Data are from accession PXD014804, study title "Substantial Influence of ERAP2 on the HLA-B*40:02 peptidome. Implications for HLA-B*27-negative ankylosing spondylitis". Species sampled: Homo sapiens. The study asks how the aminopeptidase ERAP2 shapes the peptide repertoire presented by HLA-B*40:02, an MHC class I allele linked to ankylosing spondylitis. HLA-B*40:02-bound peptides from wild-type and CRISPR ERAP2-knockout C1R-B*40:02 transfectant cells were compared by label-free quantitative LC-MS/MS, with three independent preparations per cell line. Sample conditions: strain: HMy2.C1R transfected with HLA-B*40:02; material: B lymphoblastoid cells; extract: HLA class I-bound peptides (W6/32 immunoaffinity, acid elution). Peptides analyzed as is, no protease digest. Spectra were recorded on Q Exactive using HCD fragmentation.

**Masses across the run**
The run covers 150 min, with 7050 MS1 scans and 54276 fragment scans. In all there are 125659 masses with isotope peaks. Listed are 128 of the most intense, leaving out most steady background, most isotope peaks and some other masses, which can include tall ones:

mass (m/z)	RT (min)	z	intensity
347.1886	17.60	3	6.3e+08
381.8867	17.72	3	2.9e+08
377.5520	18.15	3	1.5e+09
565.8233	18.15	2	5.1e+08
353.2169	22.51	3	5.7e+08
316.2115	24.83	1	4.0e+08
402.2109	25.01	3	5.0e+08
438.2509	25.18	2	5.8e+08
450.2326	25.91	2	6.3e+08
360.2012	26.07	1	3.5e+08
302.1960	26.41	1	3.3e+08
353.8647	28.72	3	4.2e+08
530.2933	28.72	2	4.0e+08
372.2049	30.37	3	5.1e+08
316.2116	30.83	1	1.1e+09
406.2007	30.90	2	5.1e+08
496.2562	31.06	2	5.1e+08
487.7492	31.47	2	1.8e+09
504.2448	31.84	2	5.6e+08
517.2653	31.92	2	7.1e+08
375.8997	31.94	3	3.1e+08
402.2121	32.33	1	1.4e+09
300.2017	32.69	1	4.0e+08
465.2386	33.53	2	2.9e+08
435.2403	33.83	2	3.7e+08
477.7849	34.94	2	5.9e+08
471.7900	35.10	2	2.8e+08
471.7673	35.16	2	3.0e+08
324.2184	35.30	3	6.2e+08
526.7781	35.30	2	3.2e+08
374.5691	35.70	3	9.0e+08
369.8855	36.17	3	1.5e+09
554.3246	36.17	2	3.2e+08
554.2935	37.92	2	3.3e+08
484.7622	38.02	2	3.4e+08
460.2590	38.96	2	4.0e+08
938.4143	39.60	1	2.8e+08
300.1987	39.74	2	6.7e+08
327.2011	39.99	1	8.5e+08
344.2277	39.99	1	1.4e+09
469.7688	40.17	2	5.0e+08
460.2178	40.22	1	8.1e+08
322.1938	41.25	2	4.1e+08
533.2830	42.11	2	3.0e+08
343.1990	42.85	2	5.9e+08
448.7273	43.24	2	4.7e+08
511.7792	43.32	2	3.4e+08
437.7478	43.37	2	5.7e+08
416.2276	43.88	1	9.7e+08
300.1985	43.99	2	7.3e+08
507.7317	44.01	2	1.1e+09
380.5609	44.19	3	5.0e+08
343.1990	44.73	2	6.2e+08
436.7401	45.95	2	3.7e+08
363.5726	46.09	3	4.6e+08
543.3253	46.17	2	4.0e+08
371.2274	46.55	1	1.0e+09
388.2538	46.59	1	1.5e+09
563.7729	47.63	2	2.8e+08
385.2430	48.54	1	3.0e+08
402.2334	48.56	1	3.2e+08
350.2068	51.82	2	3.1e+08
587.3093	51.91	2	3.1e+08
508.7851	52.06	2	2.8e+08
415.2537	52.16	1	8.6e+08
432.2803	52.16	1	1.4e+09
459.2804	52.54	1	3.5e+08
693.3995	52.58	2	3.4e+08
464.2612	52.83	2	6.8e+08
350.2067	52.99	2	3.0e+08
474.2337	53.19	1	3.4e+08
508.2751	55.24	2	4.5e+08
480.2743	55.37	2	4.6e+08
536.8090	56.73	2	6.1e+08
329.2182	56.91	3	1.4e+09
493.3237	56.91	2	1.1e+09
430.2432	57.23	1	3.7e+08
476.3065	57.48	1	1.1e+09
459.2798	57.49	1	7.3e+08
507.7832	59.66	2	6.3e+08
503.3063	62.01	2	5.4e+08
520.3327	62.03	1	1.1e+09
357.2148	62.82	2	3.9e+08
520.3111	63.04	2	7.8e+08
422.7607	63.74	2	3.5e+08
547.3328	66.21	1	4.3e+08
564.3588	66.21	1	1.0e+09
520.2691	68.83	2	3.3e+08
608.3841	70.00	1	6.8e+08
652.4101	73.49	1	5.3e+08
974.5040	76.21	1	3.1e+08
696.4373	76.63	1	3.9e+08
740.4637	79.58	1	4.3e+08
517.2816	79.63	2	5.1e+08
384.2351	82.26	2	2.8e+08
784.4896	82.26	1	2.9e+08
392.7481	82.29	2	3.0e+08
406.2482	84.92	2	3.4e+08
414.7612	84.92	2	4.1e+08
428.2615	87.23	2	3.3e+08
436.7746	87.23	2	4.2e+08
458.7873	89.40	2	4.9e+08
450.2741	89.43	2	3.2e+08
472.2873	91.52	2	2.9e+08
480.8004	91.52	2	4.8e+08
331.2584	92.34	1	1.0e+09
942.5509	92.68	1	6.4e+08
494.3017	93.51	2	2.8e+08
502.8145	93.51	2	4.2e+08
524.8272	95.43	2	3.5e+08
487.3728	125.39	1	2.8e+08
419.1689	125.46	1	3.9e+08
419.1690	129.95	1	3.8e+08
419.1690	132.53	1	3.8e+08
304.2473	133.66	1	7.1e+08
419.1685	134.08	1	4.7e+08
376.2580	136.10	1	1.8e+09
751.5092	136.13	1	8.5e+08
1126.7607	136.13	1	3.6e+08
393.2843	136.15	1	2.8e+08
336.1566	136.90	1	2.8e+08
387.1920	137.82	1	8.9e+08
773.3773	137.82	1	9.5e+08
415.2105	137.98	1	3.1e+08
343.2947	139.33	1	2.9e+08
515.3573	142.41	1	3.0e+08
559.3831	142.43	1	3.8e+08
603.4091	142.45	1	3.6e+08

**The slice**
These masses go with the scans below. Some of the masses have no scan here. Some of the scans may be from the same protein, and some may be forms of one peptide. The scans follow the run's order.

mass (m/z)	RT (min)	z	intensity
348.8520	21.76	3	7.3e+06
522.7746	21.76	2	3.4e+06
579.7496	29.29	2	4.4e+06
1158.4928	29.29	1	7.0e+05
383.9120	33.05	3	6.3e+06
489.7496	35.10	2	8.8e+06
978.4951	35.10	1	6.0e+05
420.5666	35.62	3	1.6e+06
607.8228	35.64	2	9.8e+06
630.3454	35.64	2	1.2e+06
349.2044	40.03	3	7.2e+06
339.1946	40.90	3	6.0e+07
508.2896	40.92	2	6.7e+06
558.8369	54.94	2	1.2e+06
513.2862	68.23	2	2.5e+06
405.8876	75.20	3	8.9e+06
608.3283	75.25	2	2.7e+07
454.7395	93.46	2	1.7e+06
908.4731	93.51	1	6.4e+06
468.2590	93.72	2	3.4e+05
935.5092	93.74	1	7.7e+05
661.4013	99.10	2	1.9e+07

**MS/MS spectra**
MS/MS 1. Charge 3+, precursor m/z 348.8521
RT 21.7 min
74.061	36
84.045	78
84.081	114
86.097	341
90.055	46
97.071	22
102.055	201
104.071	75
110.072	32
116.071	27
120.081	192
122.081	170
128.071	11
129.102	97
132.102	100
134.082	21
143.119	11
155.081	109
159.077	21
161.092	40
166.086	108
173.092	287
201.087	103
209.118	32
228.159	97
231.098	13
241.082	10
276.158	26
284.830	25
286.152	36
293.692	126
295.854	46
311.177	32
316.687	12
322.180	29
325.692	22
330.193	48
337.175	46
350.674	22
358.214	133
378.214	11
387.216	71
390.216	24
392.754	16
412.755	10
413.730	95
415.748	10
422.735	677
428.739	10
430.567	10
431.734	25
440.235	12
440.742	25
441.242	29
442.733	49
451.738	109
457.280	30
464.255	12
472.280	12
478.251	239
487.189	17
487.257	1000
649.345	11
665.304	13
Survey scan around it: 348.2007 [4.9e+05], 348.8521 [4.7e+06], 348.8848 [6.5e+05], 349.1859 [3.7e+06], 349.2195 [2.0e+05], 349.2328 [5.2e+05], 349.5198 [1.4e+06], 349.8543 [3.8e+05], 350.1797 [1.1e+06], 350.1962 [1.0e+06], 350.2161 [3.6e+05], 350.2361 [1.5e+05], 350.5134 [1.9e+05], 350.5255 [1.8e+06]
Possible peptides:
* AEEERRIAA | high, 99%
Protein: ATP synthase F(0) complex subunit e, mitochondrial (ATP5ME, P56385)
Ions assigned: {"90.055": "y1", "161.092": "y2", "293.692": "y5^2+", "358.214": "y6^2+", "422.735": "y7^2+", "487.257": "y8^2+", "201.087": "b2", "442.733": "b7^2+", "478.251": "b8^2+", "413.730": "y7-H2O^2+", "173.092": "a2", "286.152": "int ER", "84.045": "imm. E-H2O", "86.097": "imm. L/I", "102.055": "imm. E"}

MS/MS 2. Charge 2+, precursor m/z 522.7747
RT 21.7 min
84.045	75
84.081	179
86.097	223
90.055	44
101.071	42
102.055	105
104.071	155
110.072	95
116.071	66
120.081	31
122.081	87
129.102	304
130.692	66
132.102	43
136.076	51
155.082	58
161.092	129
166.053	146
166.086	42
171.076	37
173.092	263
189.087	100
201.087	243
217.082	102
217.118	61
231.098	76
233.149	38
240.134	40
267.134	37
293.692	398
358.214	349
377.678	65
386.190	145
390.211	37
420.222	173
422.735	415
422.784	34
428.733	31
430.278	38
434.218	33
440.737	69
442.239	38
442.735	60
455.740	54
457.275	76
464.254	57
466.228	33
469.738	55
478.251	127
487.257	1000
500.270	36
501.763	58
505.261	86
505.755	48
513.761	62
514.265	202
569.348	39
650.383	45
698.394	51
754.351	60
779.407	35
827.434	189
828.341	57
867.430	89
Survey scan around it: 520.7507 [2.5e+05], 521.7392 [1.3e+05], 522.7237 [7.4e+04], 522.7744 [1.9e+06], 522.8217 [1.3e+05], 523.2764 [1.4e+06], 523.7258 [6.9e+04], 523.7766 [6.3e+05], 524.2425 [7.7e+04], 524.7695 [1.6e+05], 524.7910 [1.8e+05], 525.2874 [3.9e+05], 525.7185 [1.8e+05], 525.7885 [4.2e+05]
Same neutral mass as scan 1, at another charge and at about the same time. Recurring here: that scan's b7^2+, b8^2+, y1, y2, y5^2+, y6^2+, y7^2+ and y8^2+.
Possible peptides:
* AEEERRIAA | high, 99%
Protein: ATP synthase F(0) complex subunit e, mitochondrial (ATP5ME, P56385)
Ions assigned: {"90.055": "y1", "161.092": "y2", "430.278": "y4", "293.692": "y5^2+", "358.214": "y6^2+", "422.735": "y7^2+", "487.257": "y8^2+", "201.087": "b2", "386.190": "b6^2+", "442.735": "b7^2+", "478.251": "b8^2+", "569.348": "y5-NH3", "698.394": "y6-NH3", "827.434": "y7-NH3", "754.351": "b6-NH3", "377.678": "b6-NH3^2+", "867.430": "b7-NH3", "434.218": "b7-NH3^2+", "469.738": "b8-NH3^2+", "173.092": "a2", "514.265": "parent-NH3^2+", "84.045": "imm. E-H2O", "86.097": "imm. L/I", "102.055": "imm. E"}

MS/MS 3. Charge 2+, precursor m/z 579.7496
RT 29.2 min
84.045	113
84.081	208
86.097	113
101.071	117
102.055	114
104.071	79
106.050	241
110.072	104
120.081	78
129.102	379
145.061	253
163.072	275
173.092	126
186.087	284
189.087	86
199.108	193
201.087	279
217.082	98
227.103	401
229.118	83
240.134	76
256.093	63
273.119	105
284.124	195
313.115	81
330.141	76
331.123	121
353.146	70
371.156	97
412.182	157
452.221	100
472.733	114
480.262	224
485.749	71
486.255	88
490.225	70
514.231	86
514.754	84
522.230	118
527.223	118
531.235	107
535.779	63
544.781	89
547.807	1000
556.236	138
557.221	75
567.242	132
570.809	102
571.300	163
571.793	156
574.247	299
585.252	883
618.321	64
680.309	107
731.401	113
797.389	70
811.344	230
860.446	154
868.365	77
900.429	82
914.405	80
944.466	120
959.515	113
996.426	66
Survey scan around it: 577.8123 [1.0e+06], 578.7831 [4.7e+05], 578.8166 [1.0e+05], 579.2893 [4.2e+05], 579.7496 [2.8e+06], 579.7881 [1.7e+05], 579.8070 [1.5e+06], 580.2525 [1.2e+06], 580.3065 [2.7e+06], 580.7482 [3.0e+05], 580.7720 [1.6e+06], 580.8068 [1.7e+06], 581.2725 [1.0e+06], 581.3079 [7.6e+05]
Possible peptides:
* PEGSVDPEGQGS | high, 99%
Protein: Histone-binding protein RBBP4 (RBBP4, Q09028)
Ions assigned: {"106.050": "y1", "163.072": "y2", "574.247": "y6", "227.103": "b2", "284.124": "b3", "371.156": "b4", "585.252": "b6", "811.344": "b8", "868.365": "b9", "996.426": "b10", "145.061": "y2-H2O", "273.119": "y3-H2O", "330.141": "y4-H2O", "331.123": "y4-NH3", "556.236": "y6-H2O", "557.221": "y6-NH3", "353.146": "b4-H2O", "567.242": "b6-H2O", "199.108": "a2", "412.182": "int PEGQ", "84.045": "imm. E-H2O", "101.071": "imm. Q", "102.055": "imm. E"}

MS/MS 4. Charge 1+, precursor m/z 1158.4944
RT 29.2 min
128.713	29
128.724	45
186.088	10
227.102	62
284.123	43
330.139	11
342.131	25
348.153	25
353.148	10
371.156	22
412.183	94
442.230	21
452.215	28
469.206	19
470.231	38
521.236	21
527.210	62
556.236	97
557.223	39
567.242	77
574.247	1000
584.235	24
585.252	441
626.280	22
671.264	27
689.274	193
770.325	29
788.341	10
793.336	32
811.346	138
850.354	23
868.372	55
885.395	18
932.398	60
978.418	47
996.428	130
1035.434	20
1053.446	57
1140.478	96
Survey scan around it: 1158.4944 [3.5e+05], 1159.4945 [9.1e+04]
Same neutral mass as scan 3, at another charge and at about the same time. The peaks in common include that scan's b2, b3, b4, b6, b8, b9, b10 and y6.
Possible peptides:
* PEGSVDPEGQGS | high, 99%
Protein: Histone-binding protein RBBP4 (RBBP4, Q09028)
Ions assigned: {"348.153": "y4", "574.247": "y6", "689.274": "y7", "788.341": "y8", "932.398": "y10", "227.102": "b2", "284.123": "b3", "371.156": "b4", "470.231": "b5", "585.252": "b6", "811.346": "b8", "868.372": "b9", "996.428": "b10", "1053.446": "b11", "330.139": "y4-H2O", "556.236": "y6-H2O", "557.223": "y6-NH3", "671.264": "y7-H2O", "770.325": "y8-H2O", "567.242": "b6-H2O", "793.336": "b8-H2O", "850.354": "b9-H2O", "978.418": "b10-H2O", "1035.434": "b11-H2O", "442.230": "a5", "1140.478": "parent-H2O", "186.088": "int GQ", "342.131": "int DPE", "412.183": "int PEGQ", "469.206": "int PEGQG"}

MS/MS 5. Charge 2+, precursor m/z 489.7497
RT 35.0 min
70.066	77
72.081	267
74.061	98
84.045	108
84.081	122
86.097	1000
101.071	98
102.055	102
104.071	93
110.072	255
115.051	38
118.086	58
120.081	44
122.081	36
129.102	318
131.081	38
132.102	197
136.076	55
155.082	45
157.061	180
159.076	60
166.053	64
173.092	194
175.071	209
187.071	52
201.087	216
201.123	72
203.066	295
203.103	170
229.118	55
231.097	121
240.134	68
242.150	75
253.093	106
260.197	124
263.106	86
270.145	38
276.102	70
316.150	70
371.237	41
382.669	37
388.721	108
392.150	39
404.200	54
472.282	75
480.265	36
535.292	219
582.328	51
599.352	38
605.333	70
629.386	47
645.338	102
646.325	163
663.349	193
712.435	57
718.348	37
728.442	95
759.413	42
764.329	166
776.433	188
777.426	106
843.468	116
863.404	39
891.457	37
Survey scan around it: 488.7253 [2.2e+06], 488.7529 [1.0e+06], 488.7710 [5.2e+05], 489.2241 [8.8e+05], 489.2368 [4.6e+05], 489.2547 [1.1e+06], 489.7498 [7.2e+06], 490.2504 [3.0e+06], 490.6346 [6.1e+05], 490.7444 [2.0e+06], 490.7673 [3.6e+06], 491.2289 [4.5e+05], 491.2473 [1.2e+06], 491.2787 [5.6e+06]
Possible peptides:
* SDLQM(ox)QKI | high, 99%
Protein: Probable rRNA-processing protein EBP2 (EBNA1BP2, Q99848)
Ions assigned: {"132.102": "y1", "260.197": "y2", "535.292": "y4", "663.349": "y5", "776.433": "y6", "388.721": "y6^2+", "891.457": "y7", "203.066": "b2", "316.150": "b3", "599.352": "y5-CH4SO", "646.325": "y5-NH3", "712.435": "y6-CH4SO", "759.413": "y6-NH3", "175.071": "a2", "84.045": "imm. Q-NH3", "84.081": "imm. K-NH3", "86.097": "imm. L/I", "101.071": "imm. Q"}

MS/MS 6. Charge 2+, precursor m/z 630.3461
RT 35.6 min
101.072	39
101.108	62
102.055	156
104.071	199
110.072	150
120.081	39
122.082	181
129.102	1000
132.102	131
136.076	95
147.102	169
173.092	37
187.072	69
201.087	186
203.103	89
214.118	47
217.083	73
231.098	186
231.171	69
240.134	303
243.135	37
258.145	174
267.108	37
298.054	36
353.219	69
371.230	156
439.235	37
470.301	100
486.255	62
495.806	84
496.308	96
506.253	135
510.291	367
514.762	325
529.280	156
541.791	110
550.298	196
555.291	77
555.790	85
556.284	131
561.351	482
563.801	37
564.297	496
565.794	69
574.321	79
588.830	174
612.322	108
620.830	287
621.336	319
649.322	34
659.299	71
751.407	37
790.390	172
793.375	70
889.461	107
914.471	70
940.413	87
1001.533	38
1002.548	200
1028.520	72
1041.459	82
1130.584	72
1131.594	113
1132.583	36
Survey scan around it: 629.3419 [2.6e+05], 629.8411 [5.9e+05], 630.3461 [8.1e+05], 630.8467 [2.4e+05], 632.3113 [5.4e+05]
Possible peptides:
* KEIVTDKQDAL | high, 99%
Protein: Cyclin-dependent kinase 12 (CDK12, Q9NYV4)
Ions assigned: {"132.102": "y1", "574.321": "y5", "790.390": "y7", "889.461": "y8", "1002.548": "y9", "1131.594": "y10", "258.145": "b2", "371.230": "b3", "470.301": "b4", "529.280": "b9^2+", "240.134": "b2-H2O", "353.219": "b3-H2O", "555.790": "b10-H2O^2+", "556.284": "b10-NH3^2+", "101.108": "a1", "621.336": "parent-H2O^2+", "101.072": "imm. Q", "102.055": "imm. E"}
Probable co-eluting peptide: KELDYGSM(ox)TEA (2+), giving b4 486.255, b5 649.322, b7 793.375, b8 940.413, b9 1041.459

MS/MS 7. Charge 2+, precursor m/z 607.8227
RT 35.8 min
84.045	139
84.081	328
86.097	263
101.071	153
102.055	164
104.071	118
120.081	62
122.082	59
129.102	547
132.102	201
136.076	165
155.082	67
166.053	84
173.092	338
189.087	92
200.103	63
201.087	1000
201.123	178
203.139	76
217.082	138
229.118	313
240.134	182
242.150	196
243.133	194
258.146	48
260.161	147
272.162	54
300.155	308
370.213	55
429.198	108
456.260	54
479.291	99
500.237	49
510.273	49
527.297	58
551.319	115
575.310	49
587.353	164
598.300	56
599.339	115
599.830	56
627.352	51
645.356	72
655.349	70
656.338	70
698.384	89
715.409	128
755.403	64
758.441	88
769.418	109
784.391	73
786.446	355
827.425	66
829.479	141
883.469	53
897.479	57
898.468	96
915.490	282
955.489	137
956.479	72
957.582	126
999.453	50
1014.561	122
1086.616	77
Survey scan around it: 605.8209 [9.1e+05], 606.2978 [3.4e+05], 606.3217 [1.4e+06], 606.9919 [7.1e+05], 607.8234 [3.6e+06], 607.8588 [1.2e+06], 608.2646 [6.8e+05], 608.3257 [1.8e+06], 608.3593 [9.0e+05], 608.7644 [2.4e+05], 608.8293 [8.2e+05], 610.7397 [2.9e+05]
Possible peptides:
* AEVEAQKAQQL | high, 99%
Protein: Targeting protein for Xklp2 (TPX2, Q9ULW0)
Ions assigned: {"132.102": "y1", "260.161": "y2", "587.353": "y5", "715.409": "y6", "786.446": "y7", "915.490": "y8", "1014.561": "y9", "201.087": "b2", "300.155": "b3", "429.198": "b4", "500.237": "b5", "827.425": "b8", "955.489": "b9", "242.150": "y2-H2O", "243.133": "y2-NH3", "698.384": "y6-NH3", "769.418": "y7-NH3", "897.479": "y8-H2O", "898.468": "y8-NH3", "173.092": "a2", "272.162": "a3", "200.103": "int AQ", "201.123": "int EV-CO", "229.118": "int EV", "456.260": "int QKAQ", "84.045": "imm. E-H2O", "84.081": "imm. K-NH3", "86.097": "imm. L/I", "101.071": "imm. Q", "102.055": "imm. E"}

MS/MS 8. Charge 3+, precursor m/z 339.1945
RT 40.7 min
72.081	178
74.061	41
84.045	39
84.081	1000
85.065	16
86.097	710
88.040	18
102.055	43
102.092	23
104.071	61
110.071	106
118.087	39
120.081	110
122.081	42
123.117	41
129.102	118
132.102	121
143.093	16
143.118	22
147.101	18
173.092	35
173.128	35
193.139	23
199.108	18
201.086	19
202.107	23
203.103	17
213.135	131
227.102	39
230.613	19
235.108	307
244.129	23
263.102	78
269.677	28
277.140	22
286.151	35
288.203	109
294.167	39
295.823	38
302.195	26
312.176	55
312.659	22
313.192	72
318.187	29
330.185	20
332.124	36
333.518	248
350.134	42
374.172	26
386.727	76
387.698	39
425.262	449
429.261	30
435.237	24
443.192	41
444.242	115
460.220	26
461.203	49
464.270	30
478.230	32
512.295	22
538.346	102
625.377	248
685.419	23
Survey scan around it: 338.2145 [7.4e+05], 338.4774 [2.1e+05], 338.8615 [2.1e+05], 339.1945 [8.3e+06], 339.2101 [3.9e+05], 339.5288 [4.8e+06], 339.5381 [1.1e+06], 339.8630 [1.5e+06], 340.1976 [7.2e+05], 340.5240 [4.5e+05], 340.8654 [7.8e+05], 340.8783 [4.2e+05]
Possible peptides:
* KDFSIHRL | high, 99%
Protein: Histone-binding protein RBBP4 (RBBP4, Q09028)
Ions assigned: {"132.102": "y1", "288.203": "y2", "425.262": "y3", "213.135": "y3^2+", "538.346": "y4", "269.677": "y4^2+", "625.377": "y5", "313.192": "y5^2+", "386.727": "y6^2+", "444.242": "y7^2+", "244.129": "b2", "478.230": "b4", "435.237": "y7-H2O^2+", "227.102": "b2-NH3", "374.172": "b3-NH3", "460.220": "b4-H2O", "461.203": "b4-NH3", "230.613": "b4-H2O^2+", "333.518": "parent-NH3^3+", "235.108": "int FS", "263.102": "int DF", "294.167": "int HR", "332.124": "int DFS-H2O", "350.134": "int DFS", "84.081": "imm. K-NH3", "86.097": "imm. L/I", "88.040": "imm. D", "110.071": "imm. H", "120.081": "imm. F"}

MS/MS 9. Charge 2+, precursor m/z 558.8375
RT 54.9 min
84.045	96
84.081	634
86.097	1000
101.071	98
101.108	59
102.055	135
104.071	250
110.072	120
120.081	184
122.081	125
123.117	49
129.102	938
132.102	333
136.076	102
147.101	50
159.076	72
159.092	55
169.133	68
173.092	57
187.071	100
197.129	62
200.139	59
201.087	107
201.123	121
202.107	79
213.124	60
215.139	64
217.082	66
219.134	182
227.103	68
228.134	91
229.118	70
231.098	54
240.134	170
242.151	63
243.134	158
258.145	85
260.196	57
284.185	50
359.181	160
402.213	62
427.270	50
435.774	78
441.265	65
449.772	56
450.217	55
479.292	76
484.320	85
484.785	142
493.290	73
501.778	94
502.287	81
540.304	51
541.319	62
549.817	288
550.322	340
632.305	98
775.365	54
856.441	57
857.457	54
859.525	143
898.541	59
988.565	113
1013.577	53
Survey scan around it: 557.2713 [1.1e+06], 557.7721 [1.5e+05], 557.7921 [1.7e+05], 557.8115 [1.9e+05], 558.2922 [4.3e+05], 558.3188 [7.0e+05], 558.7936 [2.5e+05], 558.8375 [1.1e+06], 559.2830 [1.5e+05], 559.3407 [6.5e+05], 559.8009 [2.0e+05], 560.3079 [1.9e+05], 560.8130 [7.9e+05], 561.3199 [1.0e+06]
Possible peptides:
* KEATKINLSL | fairly high, 90%
Protein: Kinesin-like protein KIF3A (KIF3A, Q9Y496) (or a close relative)
Ions assigned: {"132.102": "y1", "219.134": "y2", "859.525": "y8", "988.565": "y9", "258.145": "b2", "898.541": "b8", "449.772": "b8^2+", "493.290": "b9^2+", "201.123": "y2-H2O", "240.134": "b2-H2O", "101.108": "a1", "550.322": "parent-NH3^2+", "84.045": "imm. E-H2O", "84.081": "imm. K-NH3", "86.097": "imm. L/I", "102.055": "imm. E"}

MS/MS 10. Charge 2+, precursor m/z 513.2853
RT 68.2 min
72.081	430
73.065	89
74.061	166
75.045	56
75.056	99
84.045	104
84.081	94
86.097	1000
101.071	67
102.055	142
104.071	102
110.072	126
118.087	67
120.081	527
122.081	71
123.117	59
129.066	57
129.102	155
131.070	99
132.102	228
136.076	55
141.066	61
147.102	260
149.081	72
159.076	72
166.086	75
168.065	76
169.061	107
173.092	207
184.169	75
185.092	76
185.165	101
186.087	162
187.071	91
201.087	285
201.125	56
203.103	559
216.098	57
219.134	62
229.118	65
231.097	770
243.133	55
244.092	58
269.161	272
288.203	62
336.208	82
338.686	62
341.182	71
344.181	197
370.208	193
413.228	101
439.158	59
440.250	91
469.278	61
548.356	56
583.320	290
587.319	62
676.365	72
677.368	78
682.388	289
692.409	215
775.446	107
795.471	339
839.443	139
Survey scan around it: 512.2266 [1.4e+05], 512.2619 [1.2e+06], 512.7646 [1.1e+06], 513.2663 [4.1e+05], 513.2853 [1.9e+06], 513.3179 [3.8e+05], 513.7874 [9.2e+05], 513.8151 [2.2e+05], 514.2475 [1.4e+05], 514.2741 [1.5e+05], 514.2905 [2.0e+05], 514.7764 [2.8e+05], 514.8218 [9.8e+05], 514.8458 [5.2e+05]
Possible peptides:
* TELVNVTHL | high, 99%
Protein: Cyclin-dependent kinase 12 (CDK12, Q9NYV4)
Ions assigned: {"132.102": "y1", "269.161": "y2", "370.208": "y3", "469.278": "y4", "583.320": "y5", "682.388": "y6", "795.471": "y7", "231.097": "b2", "344.181": "b3", "74.061": "a1", "203.103": "a2", "201.125": "int VT", "243.133": "int EL", "72.081": "imm. V", "84.045": "imm. E-H2O", "86.097": "imm. L/I", "102.055": "imm. E", "110.072": "imm. H"}

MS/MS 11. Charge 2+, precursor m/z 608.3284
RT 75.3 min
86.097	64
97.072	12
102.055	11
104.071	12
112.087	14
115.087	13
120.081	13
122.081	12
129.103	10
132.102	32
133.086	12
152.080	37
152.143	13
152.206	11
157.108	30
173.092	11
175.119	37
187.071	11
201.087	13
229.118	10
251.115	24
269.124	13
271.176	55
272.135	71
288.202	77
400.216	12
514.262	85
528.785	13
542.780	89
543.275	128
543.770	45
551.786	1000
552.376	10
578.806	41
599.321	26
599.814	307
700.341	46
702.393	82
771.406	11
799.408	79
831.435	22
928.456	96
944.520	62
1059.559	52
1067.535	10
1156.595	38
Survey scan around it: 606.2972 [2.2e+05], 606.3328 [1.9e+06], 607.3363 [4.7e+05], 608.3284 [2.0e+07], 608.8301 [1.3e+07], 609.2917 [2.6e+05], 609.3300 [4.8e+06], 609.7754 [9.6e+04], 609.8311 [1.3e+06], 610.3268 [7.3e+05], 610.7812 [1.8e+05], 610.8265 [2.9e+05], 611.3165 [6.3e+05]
Possible peptides:
* RDLEWVERL | high, 99%
Protein: Probable rRNA-processing protein EBP2 (EBNA1BP2, Q99848)
Ions assigned: {"132.102": "y1", "288.202": "y2", "702.393": "y5", "831.435": "y6", "944.520": "y7", "272.135": "b2", "514.262": "b4", "700.341": "b5", "799.408": "b6", "928.456": "b7", "542.780": "b8^2+", "271.176": "y2-NH3", "1067.535": "b8-NH3", "599.321": "parent-H2O^2+", "599.814": "parent-NH3^2+", "229.118": "int DL", "86.097": "imm. L/I", "102.055": "imm. E", "112.087": "imm. R-NH3"}

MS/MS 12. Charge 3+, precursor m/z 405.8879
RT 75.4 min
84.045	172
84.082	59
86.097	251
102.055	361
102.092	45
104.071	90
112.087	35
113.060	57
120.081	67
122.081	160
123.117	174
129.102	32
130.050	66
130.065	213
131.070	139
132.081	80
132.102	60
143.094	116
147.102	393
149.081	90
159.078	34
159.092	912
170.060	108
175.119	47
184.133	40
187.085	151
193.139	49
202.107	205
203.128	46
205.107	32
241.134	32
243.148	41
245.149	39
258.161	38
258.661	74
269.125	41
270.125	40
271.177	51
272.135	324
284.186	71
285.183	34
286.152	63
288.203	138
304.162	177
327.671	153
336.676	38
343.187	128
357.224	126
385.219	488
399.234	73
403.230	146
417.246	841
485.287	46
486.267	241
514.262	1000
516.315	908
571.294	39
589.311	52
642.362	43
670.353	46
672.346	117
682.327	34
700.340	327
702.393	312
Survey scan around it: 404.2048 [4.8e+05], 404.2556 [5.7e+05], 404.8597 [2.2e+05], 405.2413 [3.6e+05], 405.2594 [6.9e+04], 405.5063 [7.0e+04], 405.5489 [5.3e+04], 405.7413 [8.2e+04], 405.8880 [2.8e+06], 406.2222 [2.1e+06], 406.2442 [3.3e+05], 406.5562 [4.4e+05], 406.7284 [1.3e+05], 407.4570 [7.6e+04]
The same neutral mass as scan 11, at another charge and at about the same time. Recurring here: scan 11's b2, b4, b5, y1, y2 and y5.
Possible peptides:
* RDLEWVERL | high, 99%
Protein: Probable rRNA-processing protein EBP2 (EBNA1BP2, Q99848)
Ions assigned: {"132.102": "y1", "288.203": "y2", "417.246": "y3", "516.315": "y4", "258.661": "y4^2+", "702.393": "y5", "272.135": "b2", "385.219": "b3", "514.262": "b4", "700.340": "b5", "271.177": "y2-NH3", "399.234": "y3-H2O", "343.187": "y5-NH3^2+", "682.327": "b5-H2O", "357.224": "a3", "486.267": "a4", "672.346": "a5", "286.152": "int ER", "84.045": "imm. E-H2O", "86.097": "imm. L/I", "102.055": "imm. E", "112.087": "imm. R-NH3", "159.092": "imm. W"}

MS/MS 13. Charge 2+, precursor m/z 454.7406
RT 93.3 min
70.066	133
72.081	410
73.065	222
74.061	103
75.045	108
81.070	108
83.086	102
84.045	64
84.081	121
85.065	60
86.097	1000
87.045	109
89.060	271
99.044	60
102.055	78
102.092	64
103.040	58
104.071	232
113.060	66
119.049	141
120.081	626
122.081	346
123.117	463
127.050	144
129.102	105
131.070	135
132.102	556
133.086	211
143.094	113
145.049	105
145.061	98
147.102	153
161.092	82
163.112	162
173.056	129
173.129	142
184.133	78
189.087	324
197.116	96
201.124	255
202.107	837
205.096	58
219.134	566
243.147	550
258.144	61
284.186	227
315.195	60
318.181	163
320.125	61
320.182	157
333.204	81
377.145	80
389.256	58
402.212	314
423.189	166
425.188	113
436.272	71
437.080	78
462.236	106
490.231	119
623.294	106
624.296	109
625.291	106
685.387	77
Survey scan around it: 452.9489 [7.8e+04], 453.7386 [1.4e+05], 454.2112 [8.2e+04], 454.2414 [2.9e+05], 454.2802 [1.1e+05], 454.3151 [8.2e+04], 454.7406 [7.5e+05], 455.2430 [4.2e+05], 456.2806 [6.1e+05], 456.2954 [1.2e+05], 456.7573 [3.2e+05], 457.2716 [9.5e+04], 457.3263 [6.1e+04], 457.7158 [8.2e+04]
Possible peptides:
* GDFGLVTSL | high, 99%
Protein: Interferon-induced, double-stranded RNA-activated protein kinase (EIF2AK2, P19525)
Ions assigned: {"132.102": "y1", "219.134": "y2", "320.182": "y3", "173.056": "b2", "320.125": "b3", "377.145": "b4", "490.231": "b5", "201.124": "y2-H2O", "145.061": "a2", "462.236": "a5", "318.181": "int FGL", "72.081": "imm. V", "74.061": "imm. T", "86.097": "imm. L/I", "120.081": "imm. F"}

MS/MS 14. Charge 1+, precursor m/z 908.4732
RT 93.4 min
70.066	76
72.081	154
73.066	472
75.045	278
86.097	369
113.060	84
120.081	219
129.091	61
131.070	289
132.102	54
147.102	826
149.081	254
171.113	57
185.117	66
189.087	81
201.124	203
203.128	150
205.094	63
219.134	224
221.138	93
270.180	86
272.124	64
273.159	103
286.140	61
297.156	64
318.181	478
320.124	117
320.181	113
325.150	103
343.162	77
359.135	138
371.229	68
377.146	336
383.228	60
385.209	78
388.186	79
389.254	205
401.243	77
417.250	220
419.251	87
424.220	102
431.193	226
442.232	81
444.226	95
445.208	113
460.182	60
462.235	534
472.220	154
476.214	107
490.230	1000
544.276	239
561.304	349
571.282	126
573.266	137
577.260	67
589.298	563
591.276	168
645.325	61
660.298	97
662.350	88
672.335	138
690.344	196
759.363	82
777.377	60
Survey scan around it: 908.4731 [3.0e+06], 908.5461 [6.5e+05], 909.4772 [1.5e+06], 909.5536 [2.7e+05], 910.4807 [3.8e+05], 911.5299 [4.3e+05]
The same neutral mass as scan 13, at another charge and at about the same time. Shared peaks include scan 13's b3, b4, b5, y1, y2 and y3.
Possible peptides:
* GDFGLVTSL | high, 99%
Protein: Interferon-induced, double-stranded RNA-activated protein kinase (EIF2AK2, P19525)
Ions assigned: {"132.102": "y1", "219.134": "y2", "320.181": "y3", "419.251": "y4", "320.124": "b3", "377.146": "b4", "490.230": "b5", "589.298": "b6", "690.344": "b7", "777.377": "b8", "201.124": "y2-H2O", "401.243": "y4-H2O", "359.135": "b4-H2O", "472.220": "b5-H2O", "571.282": "b6-H2O", "672.335": "b7-H2O", "759.363": "b8-H2O", "462.235": "a5", "561.304": "a6", "662.350": "a7", "270.180": "int GLV", "318.181": "int FGL", "371.229": "int GLVT", "417.250": "int FGLV", "72.081": "imm. V", "86.097": "imm. L/I", "120.081": "imm. F"}

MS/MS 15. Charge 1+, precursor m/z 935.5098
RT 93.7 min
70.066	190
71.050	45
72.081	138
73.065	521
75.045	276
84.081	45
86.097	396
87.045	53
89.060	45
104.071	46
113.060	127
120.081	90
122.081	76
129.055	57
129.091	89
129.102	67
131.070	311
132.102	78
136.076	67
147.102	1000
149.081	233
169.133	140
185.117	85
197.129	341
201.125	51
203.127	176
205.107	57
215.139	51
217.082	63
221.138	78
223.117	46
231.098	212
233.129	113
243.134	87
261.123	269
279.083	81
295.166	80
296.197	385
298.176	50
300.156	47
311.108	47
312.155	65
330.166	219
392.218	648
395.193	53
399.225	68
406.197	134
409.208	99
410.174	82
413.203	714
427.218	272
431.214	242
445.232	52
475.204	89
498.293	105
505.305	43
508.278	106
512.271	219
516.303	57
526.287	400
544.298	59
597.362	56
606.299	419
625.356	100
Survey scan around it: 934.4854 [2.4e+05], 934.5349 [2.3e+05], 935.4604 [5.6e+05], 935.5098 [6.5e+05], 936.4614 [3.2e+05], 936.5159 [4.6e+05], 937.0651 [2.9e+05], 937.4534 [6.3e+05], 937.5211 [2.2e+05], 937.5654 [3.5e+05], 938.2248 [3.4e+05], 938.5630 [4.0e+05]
Possible peptides:
* TEVTIPYL | high, 98%
Protein: Toll-like receptor 7 (TLR7, Q9NYK1)
Ions assigned: {"132.102": "y1", "295.166": "y2", "392.218": "y3", "505.305": "y4", "231.098": "b2", "330.166": "b3", "431.214": "b4", "544.298": "b5", "413.203": "b4-H2O", "526.287": "b5-H2O", "516.303": "a5", "70.066": "imm. P", "72.081": "imm. V", "86.097": "imm. L/I", "136.076": "imm. Y"}

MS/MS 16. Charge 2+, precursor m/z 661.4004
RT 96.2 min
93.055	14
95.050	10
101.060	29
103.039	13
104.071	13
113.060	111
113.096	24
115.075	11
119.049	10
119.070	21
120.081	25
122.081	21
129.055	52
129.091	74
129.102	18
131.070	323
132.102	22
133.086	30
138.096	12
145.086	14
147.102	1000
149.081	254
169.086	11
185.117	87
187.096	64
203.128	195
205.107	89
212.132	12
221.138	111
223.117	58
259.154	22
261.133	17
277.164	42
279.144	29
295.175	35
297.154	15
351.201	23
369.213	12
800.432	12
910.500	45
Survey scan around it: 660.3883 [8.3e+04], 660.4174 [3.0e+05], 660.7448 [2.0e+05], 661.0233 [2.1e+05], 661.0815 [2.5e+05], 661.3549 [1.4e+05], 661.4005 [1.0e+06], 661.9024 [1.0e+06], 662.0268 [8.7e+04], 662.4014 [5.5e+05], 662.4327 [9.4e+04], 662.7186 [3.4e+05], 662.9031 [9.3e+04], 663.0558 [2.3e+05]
Possible peptides: not identified

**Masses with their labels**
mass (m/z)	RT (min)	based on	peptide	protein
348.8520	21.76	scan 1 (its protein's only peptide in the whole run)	AEEERRIAA	ATP5ME (rests on one peptide)
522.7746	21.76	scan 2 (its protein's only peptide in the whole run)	AEEERRIAA	ATP5ME (rests on one peptide)
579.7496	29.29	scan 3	PEGSVDPEGQGS	RBBP4
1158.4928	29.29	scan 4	PEGSVDPEGQGS	RBBP4
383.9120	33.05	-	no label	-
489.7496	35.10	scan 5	SDLQM(ox)QKI	EBNA1BP2
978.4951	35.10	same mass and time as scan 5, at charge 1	SDLQM(ox)QKI	EBNA1BP2
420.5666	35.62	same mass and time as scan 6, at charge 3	KEIVTDKQDAL	CDK12
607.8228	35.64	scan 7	AEVEAQKAQQL	TPX2
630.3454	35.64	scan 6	KEIVTDKQDAL	CDK12
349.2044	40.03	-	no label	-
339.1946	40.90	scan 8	KDFSIHRL	RBBP4
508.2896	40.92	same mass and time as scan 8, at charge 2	KDFSIHRL	RBBP4
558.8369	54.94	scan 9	KEATKINLSL	KIF3A (or a close relative)
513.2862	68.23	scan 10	TELVNVTHL	CDK12
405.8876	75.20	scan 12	RDLEWVERL	EBNA1BP2
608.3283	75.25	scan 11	RDLEWVERL	EBNA1BP2
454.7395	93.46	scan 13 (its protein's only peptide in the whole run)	GDFGLVTSL	EIF2AK2 (rests on one peptide)
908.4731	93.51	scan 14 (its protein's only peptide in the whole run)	GDFGLVTSL	EIF2AK2 (rests on one peptide)
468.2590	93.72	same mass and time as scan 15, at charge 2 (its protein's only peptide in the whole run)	TEVTIPYL	TLR7 (rests on one peptide)
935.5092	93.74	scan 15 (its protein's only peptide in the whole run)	TEVTIPYL	TLR7 (rests on one peptide)
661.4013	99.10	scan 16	no label	-

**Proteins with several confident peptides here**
- Scans 3, 4 and 8: 2 peptides of Histone-binding protein RBBP4 (RBBP4, Q09028). These scans cover residues 59-66 and 414-425 of its 425 residues.
- Scans 5, 11 and 12: 2 peptides of Probable rRNA-processing protein EBP2 (EBNA1BP2, Q99848). These scans cover residues 62-70 and 143-150 of its 306 residues.
- Scans 6 and 10: 2 peptides of Cyclin-dependent kinase 12 (CDK12, Q9NYV4). These scans cover residues 460-468 and 790-800 of its 1490 residues.